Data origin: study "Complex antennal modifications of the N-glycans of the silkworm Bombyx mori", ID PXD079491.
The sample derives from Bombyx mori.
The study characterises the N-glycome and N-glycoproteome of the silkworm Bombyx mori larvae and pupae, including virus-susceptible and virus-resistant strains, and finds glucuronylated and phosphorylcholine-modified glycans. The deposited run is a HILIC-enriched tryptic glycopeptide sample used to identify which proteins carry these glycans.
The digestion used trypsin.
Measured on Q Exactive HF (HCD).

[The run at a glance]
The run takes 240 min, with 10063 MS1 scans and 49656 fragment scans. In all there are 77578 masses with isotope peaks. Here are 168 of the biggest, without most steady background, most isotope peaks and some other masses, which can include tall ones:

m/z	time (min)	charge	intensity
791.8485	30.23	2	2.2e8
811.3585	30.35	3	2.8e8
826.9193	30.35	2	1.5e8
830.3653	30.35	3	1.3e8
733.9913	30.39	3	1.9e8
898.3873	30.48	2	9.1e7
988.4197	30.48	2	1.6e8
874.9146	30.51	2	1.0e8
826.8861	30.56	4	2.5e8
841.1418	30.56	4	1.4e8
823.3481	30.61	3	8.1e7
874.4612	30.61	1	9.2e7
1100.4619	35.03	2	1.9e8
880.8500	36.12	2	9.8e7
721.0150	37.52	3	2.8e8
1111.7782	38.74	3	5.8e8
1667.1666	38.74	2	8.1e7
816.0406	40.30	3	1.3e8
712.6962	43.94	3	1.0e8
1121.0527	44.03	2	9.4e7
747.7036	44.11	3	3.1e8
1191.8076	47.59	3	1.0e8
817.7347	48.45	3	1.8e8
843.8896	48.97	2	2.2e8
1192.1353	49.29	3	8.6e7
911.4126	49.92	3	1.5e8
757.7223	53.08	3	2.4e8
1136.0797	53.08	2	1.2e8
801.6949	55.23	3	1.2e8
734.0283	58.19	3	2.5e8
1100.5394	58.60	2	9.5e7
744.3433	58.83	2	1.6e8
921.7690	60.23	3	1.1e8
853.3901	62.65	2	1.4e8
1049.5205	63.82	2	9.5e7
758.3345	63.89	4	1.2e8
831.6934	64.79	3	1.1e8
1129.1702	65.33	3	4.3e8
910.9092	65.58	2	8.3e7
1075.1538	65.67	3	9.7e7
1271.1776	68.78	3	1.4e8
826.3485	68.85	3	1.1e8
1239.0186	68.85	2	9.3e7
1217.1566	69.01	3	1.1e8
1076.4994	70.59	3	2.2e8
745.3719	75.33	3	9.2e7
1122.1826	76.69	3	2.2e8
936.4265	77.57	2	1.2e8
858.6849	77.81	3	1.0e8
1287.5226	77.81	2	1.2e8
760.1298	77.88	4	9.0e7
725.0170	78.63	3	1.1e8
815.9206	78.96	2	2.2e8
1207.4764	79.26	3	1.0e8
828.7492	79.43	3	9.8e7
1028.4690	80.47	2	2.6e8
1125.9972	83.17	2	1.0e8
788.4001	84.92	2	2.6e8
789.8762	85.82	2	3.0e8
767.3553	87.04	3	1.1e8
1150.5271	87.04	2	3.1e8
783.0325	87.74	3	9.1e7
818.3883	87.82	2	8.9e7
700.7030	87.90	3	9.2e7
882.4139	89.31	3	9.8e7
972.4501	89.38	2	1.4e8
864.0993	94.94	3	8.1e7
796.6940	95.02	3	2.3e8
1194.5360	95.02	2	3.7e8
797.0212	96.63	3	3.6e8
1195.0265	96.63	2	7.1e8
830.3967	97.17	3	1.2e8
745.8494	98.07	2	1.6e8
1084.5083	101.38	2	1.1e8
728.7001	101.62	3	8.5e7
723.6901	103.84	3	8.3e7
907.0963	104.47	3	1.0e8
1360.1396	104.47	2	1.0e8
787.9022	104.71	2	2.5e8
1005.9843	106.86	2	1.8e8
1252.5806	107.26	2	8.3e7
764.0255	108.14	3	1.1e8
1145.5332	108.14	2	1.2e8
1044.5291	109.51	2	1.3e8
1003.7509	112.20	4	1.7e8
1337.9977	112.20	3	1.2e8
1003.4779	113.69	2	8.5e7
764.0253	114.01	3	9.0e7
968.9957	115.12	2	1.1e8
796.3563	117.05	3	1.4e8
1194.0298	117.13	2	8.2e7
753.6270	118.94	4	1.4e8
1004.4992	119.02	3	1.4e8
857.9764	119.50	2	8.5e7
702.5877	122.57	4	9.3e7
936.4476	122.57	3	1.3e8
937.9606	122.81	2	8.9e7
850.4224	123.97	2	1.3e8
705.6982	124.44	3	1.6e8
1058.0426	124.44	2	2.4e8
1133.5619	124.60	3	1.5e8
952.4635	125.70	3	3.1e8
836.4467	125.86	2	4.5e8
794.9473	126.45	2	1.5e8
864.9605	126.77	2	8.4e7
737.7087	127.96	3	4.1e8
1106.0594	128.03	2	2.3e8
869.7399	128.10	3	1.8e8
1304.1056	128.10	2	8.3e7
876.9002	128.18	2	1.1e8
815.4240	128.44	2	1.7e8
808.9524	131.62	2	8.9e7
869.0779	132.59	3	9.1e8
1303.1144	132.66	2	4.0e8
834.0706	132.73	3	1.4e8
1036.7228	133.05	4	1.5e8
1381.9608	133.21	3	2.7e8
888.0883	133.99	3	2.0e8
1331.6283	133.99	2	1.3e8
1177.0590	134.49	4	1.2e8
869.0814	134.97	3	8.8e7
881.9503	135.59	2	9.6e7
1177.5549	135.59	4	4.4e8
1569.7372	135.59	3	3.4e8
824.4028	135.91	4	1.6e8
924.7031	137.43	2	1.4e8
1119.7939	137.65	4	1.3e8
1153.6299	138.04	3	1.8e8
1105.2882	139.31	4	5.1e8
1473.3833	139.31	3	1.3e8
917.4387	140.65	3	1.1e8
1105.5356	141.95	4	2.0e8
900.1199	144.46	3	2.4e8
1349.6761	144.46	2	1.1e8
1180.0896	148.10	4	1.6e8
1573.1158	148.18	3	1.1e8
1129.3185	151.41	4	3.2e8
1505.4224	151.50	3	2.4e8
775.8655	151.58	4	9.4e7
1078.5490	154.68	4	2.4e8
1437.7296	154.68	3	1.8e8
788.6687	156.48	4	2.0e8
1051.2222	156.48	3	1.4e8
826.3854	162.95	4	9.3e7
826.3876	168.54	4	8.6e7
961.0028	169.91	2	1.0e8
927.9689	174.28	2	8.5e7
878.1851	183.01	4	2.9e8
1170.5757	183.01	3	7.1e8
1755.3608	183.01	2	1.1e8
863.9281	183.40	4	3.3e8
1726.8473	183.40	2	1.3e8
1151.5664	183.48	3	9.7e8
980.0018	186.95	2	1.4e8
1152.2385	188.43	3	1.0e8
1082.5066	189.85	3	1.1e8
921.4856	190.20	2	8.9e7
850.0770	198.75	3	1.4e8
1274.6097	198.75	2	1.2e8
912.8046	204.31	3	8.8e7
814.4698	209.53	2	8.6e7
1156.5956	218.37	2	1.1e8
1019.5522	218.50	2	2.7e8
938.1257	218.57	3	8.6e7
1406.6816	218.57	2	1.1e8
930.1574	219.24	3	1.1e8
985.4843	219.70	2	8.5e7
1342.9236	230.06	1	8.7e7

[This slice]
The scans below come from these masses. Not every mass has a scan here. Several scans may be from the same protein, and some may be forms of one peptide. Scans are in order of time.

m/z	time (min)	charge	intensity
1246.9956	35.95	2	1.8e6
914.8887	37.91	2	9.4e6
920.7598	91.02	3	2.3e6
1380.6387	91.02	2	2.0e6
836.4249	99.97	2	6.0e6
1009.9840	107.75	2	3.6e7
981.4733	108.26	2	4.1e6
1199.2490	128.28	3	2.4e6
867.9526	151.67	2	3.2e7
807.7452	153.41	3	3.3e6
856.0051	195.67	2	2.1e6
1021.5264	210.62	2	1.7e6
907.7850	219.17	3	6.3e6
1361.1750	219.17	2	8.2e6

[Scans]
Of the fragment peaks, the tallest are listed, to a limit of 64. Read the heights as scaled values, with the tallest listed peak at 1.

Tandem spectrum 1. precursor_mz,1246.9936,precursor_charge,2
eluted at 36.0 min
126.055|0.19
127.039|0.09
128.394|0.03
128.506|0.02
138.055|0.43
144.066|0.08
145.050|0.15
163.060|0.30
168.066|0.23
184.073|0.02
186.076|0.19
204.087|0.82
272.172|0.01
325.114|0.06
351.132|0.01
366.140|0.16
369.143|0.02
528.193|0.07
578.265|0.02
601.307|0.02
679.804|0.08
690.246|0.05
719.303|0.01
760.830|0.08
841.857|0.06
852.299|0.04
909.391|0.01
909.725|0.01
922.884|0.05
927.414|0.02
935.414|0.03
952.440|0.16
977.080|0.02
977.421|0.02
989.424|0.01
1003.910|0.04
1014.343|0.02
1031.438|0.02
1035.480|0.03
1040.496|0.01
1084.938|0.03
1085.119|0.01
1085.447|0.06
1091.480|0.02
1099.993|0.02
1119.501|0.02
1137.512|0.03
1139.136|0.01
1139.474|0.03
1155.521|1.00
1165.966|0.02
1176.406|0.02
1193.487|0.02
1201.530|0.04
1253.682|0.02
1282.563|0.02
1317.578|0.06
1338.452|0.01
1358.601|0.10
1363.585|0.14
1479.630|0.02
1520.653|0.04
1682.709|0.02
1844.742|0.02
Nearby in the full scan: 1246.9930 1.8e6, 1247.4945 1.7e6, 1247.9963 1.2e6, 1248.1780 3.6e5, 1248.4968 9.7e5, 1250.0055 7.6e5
Likeliest peptide: not identified

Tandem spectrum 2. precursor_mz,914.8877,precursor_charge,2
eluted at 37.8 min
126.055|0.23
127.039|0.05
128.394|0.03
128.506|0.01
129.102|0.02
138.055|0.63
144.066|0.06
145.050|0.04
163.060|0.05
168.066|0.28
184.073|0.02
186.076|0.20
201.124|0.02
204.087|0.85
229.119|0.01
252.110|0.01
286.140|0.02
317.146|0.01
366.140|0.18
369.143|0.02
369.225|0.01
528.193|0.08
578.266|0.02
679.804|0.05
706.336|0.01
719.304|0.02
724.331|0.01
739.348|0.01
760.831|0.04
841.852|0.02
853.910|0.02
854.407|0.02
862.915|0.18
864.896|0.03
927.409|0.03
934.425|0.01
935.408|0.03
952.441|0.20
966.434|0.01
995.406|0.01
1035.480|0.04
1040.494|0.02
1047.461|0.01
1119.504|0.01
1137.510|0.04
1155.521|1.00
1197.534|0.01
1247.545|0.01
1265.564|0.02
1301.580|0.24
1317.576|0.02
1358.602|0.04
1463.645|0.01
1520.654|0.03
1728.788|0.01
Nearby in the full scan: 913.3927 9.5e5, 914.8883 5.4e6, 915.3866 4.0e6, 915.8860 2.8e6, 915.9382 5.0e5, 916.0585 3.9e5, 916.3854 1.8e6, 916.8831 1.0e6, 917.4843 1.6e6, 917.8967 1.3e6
Likeliest peptide: DLGMSN(+876.32)TSK
Estimated probability: 0.90
Assigned peaks: 1155.521: Y1+, 204.087: HexNAc, 138.055: HexNAc fragment, 168.066: HexNAc-2H2O, 1301.580: Y1+Fuc+, 952.441: Y0+, 186.076: HexNAc-H2O, 366.140: HexHexNAc, 528.193: Hex2HexNAc, 144.066: HexNAc fragment, 679.804: Y2++, 760.831: Y3++, 1358.602: Y2+, 1520.654: Y3+, 578.266: Y1++, 719.304: b7+, 841.852: Y4++, 129.102: y1-H2O+, 201.124: a2+, 286.140: b3+, 229.119: b2+, 724.331: y7+

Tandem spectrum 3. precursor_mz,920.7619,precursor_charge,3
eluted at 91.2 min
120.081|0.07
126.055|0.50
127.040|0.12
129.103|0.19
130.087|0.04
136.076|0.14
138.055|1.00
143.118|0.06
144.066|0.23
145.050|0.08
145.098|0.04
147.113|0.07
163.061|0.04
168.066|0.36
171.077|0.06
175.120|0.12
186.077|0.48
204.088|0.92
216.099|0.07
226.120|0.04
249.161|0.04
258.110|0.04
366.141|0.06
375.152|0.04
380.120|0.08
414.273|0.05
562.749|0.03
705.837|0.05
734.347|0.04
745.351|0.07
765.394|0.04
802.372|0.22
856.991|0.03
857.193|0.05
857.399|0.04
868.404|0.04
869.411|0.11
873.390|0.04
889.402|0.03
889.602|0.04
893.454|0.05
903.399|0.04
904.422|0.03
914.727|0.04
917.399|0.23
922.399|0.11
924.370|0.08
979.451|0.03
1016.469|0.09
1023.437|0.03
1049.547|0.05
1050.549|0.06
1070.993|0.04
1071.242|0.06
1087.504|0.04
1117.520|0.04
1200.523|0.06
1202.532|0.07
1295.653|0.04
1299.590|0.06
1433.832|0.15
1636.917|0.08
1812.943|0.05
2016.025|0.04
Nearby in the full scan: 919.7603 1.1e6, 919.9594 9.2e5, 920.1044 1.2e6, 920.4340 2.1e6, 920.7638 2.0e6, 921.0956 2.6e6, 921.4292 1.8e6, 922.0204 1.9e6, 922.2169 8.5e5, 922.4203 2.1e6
Likeliest peptide: YLPPDNQDAADVTSADAVDGPEGETGR
Estimated probability: 0.90
Assigned peaks: 917.399: y9+, 802.372: y8+, 136.076: imm. Y, 175.120: y1+, 1016.469: y10+, 745.351: y7+, 1202.532: y12+, 1299.590: b12+, 1200.523: b11+, 1087.504: y11+, 249.161: a2+

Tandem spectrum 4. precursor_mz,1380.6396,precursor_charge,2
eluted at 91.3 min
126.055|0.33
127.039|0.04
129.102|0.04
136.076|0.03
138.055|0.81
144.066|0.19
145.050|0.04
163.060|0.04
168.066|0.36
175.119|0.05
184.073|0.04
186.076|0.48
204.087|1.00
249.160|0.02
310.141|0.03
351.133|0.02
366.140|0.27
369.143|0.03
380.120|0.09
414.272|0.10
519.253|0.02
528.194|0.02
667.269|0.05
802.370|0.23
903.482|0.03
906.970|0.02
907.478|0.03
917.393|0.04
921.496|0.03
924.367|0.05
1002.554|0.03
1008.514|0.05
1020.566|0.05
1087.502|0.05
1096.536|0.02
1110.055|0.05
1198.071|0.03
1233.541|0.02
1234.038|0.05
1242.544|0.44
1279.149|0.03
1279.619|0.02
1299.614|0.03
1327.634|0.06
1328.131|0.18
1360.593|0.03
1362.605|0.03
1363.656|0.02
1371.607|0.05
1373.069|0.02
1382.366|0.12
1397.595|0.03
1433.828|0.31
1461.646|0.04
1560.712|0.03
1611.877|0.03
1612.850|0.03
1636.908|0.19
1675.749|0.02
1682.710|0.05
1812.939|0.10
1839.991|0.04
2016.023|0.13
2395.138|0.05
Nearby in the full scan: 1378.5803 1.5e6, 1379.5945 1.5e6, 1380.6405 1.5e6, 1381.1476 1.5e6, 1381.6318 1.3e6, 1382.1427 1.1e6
The same neutral mass as scan 3, at another charge and at about the same time. Recurring here: scan 3's y1+, y8+, y9+ and y11+.
Likeliest peptide: YLPPDNQDAADVTSADAVDGPEGETGR
Estimated probability: 0.90
Assigned peaks: 1242.544: y25++, 802.370: y8+, 1087.502: y11+, 1234.038: y25-NH3++, 1371.607: precursor-H2O++, 175.119: y1+, 1461.646: y15+, 917.393: y9+, 1360.593: y14+, 1560.712: y16+, 136.076: imm. Y, 249.160: a2+, 1233.541: y25-H2O++, 519.253: y5+, 1675.749: y17+

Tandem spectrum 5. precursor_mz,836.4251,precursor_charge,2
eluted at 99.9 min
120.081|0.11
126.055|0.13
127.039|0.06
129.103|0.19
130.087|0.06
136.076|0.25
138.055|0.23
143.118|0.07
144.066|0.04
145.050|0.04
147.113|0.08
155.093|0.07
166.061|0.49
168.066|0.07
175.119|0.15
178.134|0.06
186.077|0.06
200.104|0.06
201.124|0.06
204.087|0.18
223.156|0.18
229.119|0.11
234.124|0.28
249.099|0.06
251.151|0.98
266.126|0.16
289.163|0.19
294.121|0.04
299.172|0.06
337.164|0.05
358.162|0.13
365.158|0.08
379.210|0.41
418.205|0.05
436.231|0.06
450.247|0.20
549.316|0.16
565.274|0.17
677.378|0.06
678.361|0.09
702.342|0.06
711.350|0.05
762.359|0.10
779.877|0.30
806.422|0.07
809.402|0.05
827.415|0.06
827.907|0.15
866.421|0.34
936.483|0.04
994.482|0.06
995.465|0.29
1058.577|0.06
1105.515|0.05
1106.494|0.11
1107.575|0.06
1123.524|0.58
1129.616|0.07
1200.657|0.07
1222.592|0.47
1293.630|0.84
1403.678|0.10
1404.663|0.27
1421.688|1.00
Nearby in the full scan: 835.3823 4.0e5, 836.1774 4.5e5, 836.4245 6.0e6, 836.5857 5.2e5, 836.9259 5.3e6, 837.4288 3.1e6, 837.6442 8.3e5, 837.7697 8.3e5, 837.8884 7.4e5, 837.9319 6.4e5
Likeliest peptide: IHQAVQEGMIFENR
Estimated probability: 0.99
Assigned peaks: 1421.688: y12+, 251.151: b2+, 1293.630: y11+, 1123.524: y9+, 1222.592: y10+, 379.210: b3+, 866.421: y7+, 779.877: y13++, 995.465: y8+, 1404.663: y12-NH3+, 450.247: b4+, 289.163: y2+, 223.156: a2+, 565.274: y4+, 549.316: b5+, 266.126: internal HQ, 175.119: y1+, 827.907: precursor-NH3++, 1106.494: y9-NH3+, 120.081: imm. F, 1403.678: y12-H2O+, 678.361: y5+, 806.422: b7+, 702.342: y12-H2O++, 827.415: precursor-H2O++, 677.378: b6+, 436.231: internal HQAV, 299.172: internal QAV, 200.104: internal QA, 994.482: b9+, 1105.515: y9-H2O+, 809.402: y6+, 711.350: y12++, 337.164: internal HQA, 418.205: y3+

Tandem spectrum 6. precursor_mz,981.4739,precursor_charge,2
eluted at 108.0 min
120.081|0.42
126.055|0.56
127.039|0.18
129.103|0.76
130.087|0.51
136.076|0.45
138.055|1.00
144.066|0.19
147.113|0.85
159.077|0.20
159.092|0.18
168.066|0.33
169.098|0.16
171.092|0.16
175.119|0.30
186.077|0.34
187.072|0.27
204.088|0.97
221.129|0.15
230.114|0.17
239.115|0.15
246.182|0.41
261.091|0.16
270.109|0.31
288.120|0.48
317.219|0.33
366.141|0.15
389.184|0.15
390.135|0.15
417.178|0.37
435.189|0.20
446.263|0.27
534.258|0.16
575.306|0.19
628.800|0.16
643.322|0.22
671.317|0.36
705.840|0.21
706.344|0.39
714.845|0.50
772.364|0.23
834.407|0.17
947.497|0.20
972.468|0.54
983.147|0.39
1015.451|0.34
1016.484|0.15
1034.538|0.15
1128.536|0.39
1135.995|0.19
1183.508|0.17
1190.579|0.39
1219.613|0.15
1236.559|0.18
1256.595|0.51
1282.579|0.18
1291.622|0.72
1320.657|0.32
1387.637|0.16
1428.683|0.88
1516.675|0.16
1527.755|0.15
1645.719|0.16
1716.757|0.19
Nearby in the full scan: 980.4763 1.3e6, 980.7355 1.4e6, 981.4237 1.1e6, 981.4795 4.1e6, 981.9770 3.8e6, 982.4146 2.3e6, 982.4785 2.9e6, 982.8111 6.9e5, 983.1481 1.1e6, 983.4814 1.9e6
Likeliest peptide: GETFVHTNELQMEEAVK
Estimated probability: 0.99
Assigned peaks: 1428.683: y12+, 147.113: y1+, 129.103: y1-H2O+, 1291.622: y11+, 972.468: precursor-H2O++, 1256.595: b11+, 130.087: y1-NH3+, 714.845: y12++, 288.120: b3+, 120.081: imm. F, 246.182: y2+, 1128.536: b10+, 706.344: y6+, 1190.579: y10+, 417.178: b4-H2O+, 671.317: b6+, 1015.451: b9+, 317.219: y3+, 270.109: b3-H2O+, 187.072: b2+, 446.263: y4+, 772.364: b7+, 643.322: a6+, 705.840: y12-H2O++, 159.077: a2+, 435.189: b4+, 947.497: y8+, 1716.757: b15+, 575.306: y5+, 834.407: y7+, 534.258: b5+, 1645.719: b14+, 1387.637: b12+, 261.091: internal ME, 628.800: b11++, 1516.675: b13+, 239.115: internal HT, 390.135: internal MEE, 1527.755: y13+

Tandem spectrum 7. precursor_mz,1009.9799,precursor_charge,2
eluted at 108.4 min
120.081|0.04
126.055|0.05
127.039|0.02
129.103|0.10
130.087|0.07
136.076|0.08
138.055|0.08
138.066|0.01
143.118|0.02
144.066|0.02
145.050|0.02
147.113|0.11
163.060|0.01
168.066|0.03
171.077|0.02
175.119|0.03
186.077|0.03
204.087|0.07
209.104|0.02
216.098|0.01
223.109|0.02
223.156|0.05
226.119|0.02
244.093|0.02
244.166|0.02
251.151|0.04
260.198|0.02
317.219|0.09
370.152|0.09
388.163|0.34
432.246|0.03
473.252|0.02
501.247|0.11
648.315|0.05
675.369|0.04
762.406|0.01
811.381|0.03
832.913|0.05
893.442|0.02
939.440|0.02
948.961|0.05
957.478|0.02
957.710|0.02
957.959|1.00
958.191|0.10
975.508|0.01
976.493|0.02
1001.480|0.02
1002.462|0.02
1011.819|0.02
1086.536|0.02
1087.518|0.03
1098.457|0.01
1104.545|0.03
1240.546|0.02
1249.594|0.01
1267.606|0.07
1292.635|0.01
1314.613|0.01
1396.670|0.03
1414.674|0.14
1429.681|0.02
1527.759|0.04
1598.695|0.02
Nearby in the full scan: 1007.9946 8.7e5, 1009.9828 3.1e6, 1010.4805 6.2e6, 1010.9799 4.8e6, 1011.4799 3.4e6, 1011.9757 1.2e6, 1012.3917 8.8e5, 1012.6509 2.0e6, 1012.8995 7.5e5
Likeliest peptide: (+57.02)-GETFVHTNELQMEEAVK
Estimated probability: 0.30
Assigned peaks: 147.113: y1+, 129.103: y1-H2O+, 317.219: y3+, 130.087: y1-NH3+, 648.315: b11-H2O++, 1527.759: y13+, 120.081: imm. F, 811.381: b7-H2O+, 1001.480: precursor-NH3++, 244.093: b2+, 216.098: a2+

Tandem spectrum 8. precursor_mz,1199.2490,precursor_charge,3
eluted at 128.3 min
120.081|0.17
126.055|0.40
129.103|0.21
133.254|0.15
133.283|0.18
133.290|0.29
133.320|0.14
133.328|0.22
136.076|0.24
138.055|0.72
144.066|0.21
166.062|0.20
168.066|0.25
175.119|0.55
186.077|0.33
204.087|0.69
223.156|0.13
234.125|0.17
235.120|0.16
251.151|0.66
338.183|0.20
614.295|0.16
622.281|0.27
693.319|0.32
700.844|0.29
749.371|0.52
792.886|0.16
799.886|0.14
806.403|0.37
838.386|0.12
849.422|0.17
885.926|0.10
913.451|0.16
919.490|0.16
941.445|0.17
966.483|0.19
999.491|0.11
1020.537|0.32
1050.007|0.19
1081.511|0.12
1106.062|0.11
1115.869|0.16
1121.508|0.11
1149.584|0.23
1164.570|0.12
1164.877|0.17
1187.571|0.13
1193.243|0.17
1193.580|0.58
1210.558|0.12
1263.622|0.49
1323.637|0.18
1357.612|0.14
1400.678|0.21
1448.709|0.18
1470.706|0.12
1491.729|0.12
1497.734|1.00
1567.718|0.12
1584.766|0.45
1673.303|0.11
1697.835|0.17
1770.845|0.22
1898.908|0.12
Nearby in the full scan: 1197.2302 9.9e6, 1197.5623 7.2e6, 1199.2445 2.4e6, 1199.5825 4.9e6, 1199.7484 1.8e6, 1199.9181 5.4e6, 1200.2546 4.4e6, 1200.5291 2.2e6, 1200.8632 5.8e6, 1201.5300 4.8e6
Likeliest peptide: LHSFESHKDEIFQVQWSPHNETILASSGTDR
Estimated probability: 0.99
Assigned peaks: 1497.734: y14+, 251.151: b2+, 1193.580: precursor-H2O+++ isotope, 175.119: y1+, 749.371: y14++, 1263.622: y12+, 1584.766: y15+, 806.403: y8+, 693.319: y7+, 1020.537: y10+, 700.844: y13++, 622.281: y6+, 1149.584: y11+, 1770.845: y16+, 1400.678: y13+, 338.183: b3+, 1050.007: b17++, 966.483: b8+, 1323.637: b11+, 1697.835: b14+, 234.125: b4-H2O++, 849.422: b14++, 120.081: imm. F, 941.445: y17-NH3++, 1193.243: precursor-H2O+++, 792.886: y15++, 913.451: b15++, 1115.869: y29+++, 235.120: internal PH, 919.490: y9+, 614.295: b5+, 799.886: b13++, 223.156: a2+, 1470.706: b12+, 838.386: b7+, 1898.908: y17+, 1491.729: y26++, 1081.511: b9+, 1210.558: b10+, 1673.303: y29++, 999.491: y18++, 885.926: y16++

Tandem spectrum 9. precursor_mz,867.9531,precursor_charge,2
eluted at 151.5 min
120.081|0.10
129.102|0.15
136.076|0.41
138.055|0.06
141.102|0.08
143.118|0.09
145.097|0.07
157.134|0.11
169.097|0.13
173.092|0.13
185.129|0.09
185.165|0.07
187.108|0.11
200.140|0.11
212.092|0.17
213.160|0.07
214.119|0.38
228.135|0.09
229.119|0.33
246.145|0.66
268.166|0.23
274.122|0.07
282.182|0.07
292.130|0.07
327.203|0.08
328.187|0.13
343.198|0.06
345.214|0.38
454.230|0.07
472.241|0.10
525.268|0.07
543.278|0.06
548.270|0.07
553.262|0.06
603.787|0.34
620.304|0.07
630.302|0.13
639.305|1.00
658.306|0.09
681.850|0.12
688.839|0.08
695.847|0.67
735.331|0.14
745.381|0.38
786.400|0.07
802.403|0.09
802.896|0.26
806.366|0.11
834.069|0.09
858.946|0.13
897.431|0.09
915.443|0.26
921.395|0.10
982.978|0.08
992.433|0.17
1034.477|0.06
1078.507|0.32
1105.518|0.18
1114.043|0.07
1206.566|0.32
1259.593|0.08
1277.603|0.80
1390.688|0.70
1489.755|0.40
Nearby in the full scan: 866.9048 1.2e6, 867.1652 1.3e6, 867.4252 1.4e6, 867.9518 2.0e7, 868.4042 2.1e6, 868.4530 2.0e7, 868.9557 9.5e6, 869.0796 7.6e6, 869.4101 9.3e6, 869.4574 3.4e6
Likeliest peptide: ATLGEADKEYQAIVNL
Estimated probability: 0.99
Assigned peaks: 639.305: b12++, 1277.603: b12+, 1390.688: b13+, 695.847: b13++, 246.145: y2+, 136.076: imm. Y, 1489.755: b14+, 345.214: y3+, 745.381: b14++, 214.119: internal VN, 603.787: b11++, 229.119: y2-NH3+, 1206.566: b11+, 1078.507: b10+, 915.443: b9+, 268.166: b3-H2O+, 858.946: precursor-H2O++, 630.302: b12-H2O++, 328.187: y3-NH3+, 173.092: b2+, 157.134: internal AI-CO, 472.241: b5+, 185.129: internal AI, 228.135: y2-H2O+, 802.403: b15++, 897.431: b9-H2O+, 658.306: b7+, 1259.593: b12-H2O+, 327.203: y3-H2O+, 145.097: a2+, 292.130: internal YQ, 786.400: b8+, 185.165: internal IV-CO, 525.268: b6-H2O+, 213.160: internal IV, 454.230: b5-H2O+, 343.198: b4+, 543.278: b6+

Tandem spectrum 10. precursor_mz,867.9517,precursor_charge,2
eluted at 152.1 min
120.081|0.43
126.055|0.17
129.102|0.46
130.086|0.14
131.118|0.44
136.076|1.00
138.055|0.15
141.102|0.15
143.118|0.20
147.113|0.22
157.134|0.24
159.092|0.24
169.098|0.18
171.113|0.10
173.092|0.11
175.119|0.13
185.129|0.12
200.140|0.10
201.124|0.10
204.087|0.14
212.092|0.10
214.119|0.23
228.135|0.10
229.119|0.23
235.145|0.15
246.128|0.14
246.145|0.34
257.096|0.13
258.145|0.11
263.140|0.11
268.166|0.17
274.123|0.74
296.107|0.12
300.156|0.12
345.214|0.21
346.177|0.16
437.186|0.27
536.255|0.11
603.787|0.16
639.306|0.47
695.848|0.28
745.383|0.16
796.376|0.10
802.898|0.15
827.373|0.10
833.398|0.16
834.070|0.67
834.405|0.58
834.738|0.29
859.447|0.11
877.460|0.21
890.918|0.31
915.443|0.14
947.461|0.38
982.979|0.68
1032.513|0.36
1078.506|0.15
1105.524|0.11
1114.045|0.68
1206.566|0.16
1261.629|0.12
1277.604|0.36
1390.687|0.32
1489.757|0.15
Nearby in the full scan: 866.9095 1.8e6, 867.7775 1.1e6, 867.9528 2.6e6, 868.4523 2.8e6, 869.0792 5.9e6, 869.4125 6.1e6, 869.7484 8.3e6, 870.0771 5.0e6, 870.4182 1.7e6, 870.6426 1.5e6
Same precursor as scan 9. Recurring here: scan 9's b12+, b12++, b13+, b13++, b14+, b14++, y2+ and y3+.
Likeliest peptide: ATLGEADKEYQAIVNL
Estimated probability: 0.90
Assigned peaks: 136.076: imm. Y, 639.306: b12++, 1277.604: b12+, 246.145: y2+, 1390.687: b13+, 695.848: b13++, 229.119: y2-NH3+, 345.214: y3+, 268.166: b3-H2O+, 1206.566: b11+, 603.787: b11++, 745.383: b14++, 1078.506: b10+, 1489.757: b14+, 915.443: b9+, 300.156: internal LGE, 173.092: b2+, 228.135: y2-H2O+

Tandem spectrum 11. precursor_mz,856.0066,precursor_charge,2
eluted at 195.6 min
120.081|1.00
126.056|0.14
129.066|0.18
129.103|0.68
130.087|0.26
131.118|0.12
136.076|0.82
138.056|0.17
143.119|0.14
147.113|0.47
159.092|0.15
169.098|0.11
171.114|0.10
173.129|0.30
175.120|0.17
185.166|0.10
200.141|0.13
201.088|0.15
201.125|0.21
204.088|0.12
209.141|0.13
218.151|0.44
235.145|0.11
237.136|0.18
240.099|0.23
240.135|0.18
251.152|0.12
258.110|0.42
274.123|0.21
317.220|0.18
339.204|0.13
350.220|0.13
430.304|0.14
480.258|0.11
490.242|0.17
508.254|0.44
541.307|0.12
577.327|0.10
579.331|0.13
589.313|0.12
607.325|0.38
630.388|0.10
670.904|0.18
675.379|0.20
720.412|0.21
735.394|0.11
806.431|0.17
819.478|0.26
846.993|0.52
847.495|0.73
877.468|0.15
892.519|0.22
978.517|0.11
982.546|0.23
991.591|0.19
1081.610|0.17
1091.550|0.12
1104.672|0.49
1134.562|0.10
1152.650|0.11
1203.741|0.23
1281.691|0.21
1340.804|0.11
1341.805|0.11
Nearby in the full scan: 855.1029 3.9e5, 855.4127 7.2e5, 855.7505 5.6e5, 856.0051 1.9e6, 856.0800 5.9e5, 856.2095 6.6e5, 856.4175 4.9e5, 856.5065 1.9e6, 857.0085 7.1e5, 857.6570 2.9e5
Likeliest peptide: EQIHVLVYVAELVAK
Estimated probability: 0.99
Assigned peaks: 136.076: imm. Y, 847.495: precursor-H2O++ isotope, 129.103: y1-H2O+, 846.993: precursor-H2O++, 1104.672: y10+, 147.113: y1+, 508.254: b4+, 218.151: y2+, 258.110: b2+, 607.325: b5+, 819.478: b7+, 130.087: y1-NH3+, 982.546: b8+, 1203.741: y11+, 240.099: b2-H2O+, 892.519: y8+, 1281.691: b11+, 201.125: y2-NH3+, 720.412: b6+, 991.591: y9+, 670.904: y12++, 317.220: y3+, 237.136: internal HV, 1081.610: b9+, 490.242: b4-H2O+, 201.088: internal AE, 143.119: internal VA-CO, 430.304: y4+, 209.141: internal HV-CO, 200.141: y2-H2O+, 350.220: internal IHV, 579.331: a5+, 251.152: internal IH, 541.307: b9++, 589.313: b5-H2O+, 1341.805: y12+ isotope, 1340.804: y12+, 480.258: a4+, 1152.650: b10+, 171.114: internal VA, 630.388: y6+

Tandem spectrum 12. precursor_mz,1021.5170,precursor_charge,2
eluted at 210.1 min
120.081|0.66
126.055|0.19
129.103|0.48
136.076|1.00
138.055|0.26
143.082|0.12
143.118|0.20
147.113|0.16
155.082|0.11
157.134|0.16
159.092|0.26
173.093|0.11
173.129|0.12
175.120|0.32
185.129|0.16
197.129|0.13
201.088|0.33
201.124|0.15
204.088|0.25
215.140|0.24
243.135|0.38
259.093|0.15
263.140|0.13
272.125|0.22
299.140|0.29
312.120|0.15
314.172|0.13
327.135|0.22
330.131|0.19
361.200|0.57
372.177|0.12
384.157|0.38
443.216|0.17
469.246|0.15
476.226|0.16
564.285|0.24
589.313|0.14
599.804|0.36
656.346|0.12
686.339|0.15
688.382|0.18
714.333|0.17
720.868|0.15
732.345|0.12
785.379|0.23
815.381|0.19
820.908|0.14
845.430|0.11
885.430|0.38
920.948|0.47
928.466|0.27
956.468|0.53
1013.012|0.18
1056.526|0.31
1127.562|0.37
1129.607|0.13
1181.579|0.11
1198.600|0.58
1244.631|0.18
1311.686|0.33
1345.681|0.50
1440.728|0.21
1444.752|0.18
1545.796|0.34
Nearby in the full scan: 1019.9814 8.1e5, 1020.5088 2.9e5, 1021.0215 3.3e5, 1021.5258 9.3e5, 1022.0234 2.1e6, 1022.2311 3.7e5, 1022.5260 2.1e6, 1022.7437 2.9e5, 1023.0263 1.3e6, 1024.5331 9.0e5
Likeliest peptide: YYGITVTDDNLVVIDWR
Estimated probability: 0.99
Assigned peaks: 136.076: imm. Y, 361.200: y2+, 1345.681: y11+, 384.157: b3+, 1545.796: y13+, 175.120: y1+, 299.140: a2+, 159.092: imm. W, 327.135: b2+, 1013.012: precursor-NH3++, 1444.752: y12+, 1244.631: y10+, 688.382: y5+, 476.226: y3+, 589.313: y4+, 1129.607: y9+

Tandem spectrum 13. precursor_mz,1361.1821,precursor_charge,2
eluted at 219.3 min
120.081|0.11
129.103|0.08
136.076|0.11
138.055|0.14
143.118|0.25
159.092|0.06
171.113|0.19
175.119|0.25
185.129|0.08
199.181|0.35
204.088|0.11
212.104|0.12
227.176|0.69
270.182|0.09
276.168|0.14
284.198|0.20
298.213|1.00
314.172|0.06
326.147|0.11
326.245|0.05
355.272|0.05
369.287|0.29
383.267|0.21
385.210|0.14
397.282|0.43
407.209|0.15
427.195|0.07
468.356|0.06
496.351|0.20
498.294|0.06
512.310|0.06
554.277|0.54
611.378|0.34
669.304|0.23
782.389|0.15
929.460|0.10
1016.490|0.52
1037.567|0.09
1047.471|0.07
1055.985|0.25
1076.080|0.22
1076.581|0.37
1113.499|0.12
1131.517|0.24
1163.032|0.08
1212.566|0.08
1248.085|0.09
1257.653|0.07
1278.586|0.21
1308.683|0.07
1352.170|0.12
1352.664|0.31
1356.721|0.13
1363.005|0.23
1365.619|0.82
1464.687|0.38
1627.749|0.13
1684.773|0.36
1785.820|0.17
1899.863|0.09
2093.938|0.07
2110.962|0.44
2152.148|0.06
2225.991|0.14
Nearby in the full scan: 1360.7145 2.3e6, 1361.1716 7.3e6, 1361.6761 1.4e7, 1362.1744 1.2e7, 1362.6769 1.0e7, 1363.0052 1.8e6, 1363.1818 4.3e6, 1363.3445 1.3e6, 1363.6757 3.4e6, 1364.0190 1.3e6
Likeliest peptide: ILAVVDPNNTGYVSFDSFLDFMTR
Estimated probability: 0.99
Assigned peaks: 298.213: b3+, 1365.619: y11+, 227.176: b2+, 554.277: y4+, 1016.490: y8+, 2110.962: y18+, 397.282: b4+, 1464.687: y12+, 1076.581: b11-H2O+, 1684.773: y14+, 199.181: a2+, 611.378: b6+, 1352.664: precursor-NH3++, 369.287: a4+, 143.118: internal AV-CO, 1055.985: y18++, 175.119: y1+, 1131.517: y9+, 669.304: y5+, 1278.586: y10+, 383.267: internal LAVV, 496.351: b5+, 284.198: internal LAV, 171.113: internal AV, 1785.820: y15+, 407.209: y3+, 782.389: y6+, 2225.991: y19+, 385.210: internal AVVD, 276.168: y2+, 1356.721: b13+, 1627.749: y13+, 212.104: internal PN, 1113.499: y19++, 1352.170: precursor-H2O++, 136.076: imm. Y, 120.081: imm. F, 326.147: internal PNN, 929.460: y7+, 270.182: internal AVV, 1248.085: y22++, 1037.567: b10+, 1899.863: y16+, 1163.032: y20++, 185.129: internal LA, 1212.566: y21++, 1047.471: y18-NH3++, 427.195: internal PNNT, 1257.653: b12+, 2093.938: y18-NH3+, 314.172: internal VVD, 468.356: a5+

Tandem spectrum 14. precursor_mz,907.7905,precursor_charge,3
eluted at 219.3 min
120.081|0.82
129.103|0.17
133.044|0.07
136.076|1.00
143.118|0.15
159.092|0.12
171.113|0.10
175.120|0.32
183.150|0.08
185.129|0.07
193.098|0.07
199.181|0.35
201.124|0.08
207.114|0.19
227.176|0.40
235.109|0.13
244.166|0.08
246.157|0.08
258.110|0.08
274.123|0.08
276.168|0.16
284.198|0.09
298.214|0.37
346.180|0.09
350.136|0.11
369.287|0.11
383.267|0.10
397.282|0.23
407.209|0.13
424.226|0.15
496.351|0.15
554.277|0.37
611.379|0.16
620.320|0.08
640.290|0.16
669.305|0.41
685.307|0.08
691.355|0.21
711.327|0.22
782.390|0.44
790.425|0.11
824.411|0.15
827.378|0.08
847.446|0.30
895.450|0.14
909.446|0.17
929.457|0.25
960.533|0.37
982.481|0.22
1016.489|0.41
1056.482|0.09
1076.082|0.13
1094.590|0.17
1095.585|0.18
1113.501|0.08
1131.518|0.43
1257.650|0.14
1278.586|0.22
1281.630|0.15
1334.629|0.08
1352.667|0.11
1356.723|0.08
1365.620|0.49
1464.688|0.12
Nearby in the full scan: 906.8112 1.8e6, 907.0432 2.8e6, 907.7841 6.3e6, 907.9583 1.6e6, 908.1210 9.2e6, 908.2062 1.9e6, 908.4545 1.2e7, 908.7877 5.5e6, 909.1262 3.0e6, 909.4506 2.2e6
Same neutral mass as scan 13, in a different charge state and at about the same time. Shared peaks include scan 13's y6+, y7+, y8+, y9+, y10+, y11+, y12+ and y19++.
Likeliest peptide: ILAVVDPNNTGYVSFDSFLDFMTR
Estimated probability: 0.99
Assigned peaks: 136.076: imm. Y, 120.081: imm. F, 1365.620: y11+, 782.390: y6+, 1131.518: y9+, 669.305: y5+, 1016.489: y8+, 227.176: b2+, 298.214: b3+, 554.277: y4+, 199.181: a2+, 175.120: y1+, 929.457: y7+, 397.282: b4+, 1278.586: y10+, 207.114: internal SF-CO, 1095.585: b11+ isotope, 1094.590: b11+, 276.168: y2+, 611.379: b6+, 496.351: b5+, 143.118: internal AV-CO, 1257.650: b12+, 235.109: internal SF, 407.209: y3+, 1464.688: y12+, 369.287: a4+, 350.136: internal SFD, 171.113: internal AV, 383.267: internal LAVV, 284.198: internal LAV, 1356.723: b13+, 1113.501: y19++, 185.129: internal LA

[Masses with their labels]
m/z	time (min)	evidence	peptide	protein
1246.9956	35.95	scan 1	unlabelled	-
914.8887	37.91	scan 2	DLGMSN(+876.32)TSK	SP1
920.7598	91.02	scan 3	YLPPDNQDAADVTSADAVDGPEGETGR	Perilipin (Q2F665)
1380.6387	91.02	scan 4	YLPPDNQDAADVTSADAVDGPEGETGR	Perilipin (Q2F665)
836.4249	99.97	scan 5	IHQAVQEGMIFENR	Alpha-actinin, sarcomeric (A0A8R1WIL6)
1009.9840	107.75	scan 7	(+57.02)-GETFVHTNELQMEEAVK (only a guess)	SP1, if the peptide is right
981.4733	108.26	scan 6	GETFVHTNELQMEEAVK	SP1
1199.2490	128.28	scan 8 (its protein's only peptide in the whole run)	LHSFESHKDEIFQVQWSPHNETILASSGTDR	Histone-binding protein RBBP4-like N-terminal domain-containing protein (A0A8R2M7K3) (rests on one peptide)
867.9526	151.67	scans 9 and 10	ATLGEADKEYQAIVNL	Alpha-actinin, sarcomeric (A0A8R1WIL6)
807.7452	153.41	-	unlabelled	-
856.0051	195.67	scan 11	EQIHVLVYVAELVAK	Perilipin (Q2F665)
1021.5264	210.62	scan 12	YYGITVTDDNLVVIDWR	SP1
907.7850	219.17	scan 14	ILAVVDPNNTGYVSFDSFLDFMTR	Alpha-actinin, sarcomeric (A0A8R1WIL6)
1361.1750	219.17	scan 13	ILAVVDPNNTGYVSFDSFLDFMTR	Alpha-actinin, sarcomeric (A0A8R1WIL6)

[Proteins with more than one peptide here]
- Scans 2, 6 and 12: 3 peptides of Sex-specific storage-protein 1 (SP1, P09179). These scans cover residues 97-113, 199-215 and 701-709 of its 747 residues. Scan 7 may belong here too.
- Scans 3, 4 and 11: 2 peptides of Perilipin (692833, Q2F665). These scans cover residues 151-177 and 211-225 of its 373 residues.
- Scans 5, 9, 10, 13 and 14: 3 peptides of Alpha-actinin, sarcomeric (A0A8R1WIL6). These scans cover residues 563-578, 698-711 and 802-825 of its 899 residues.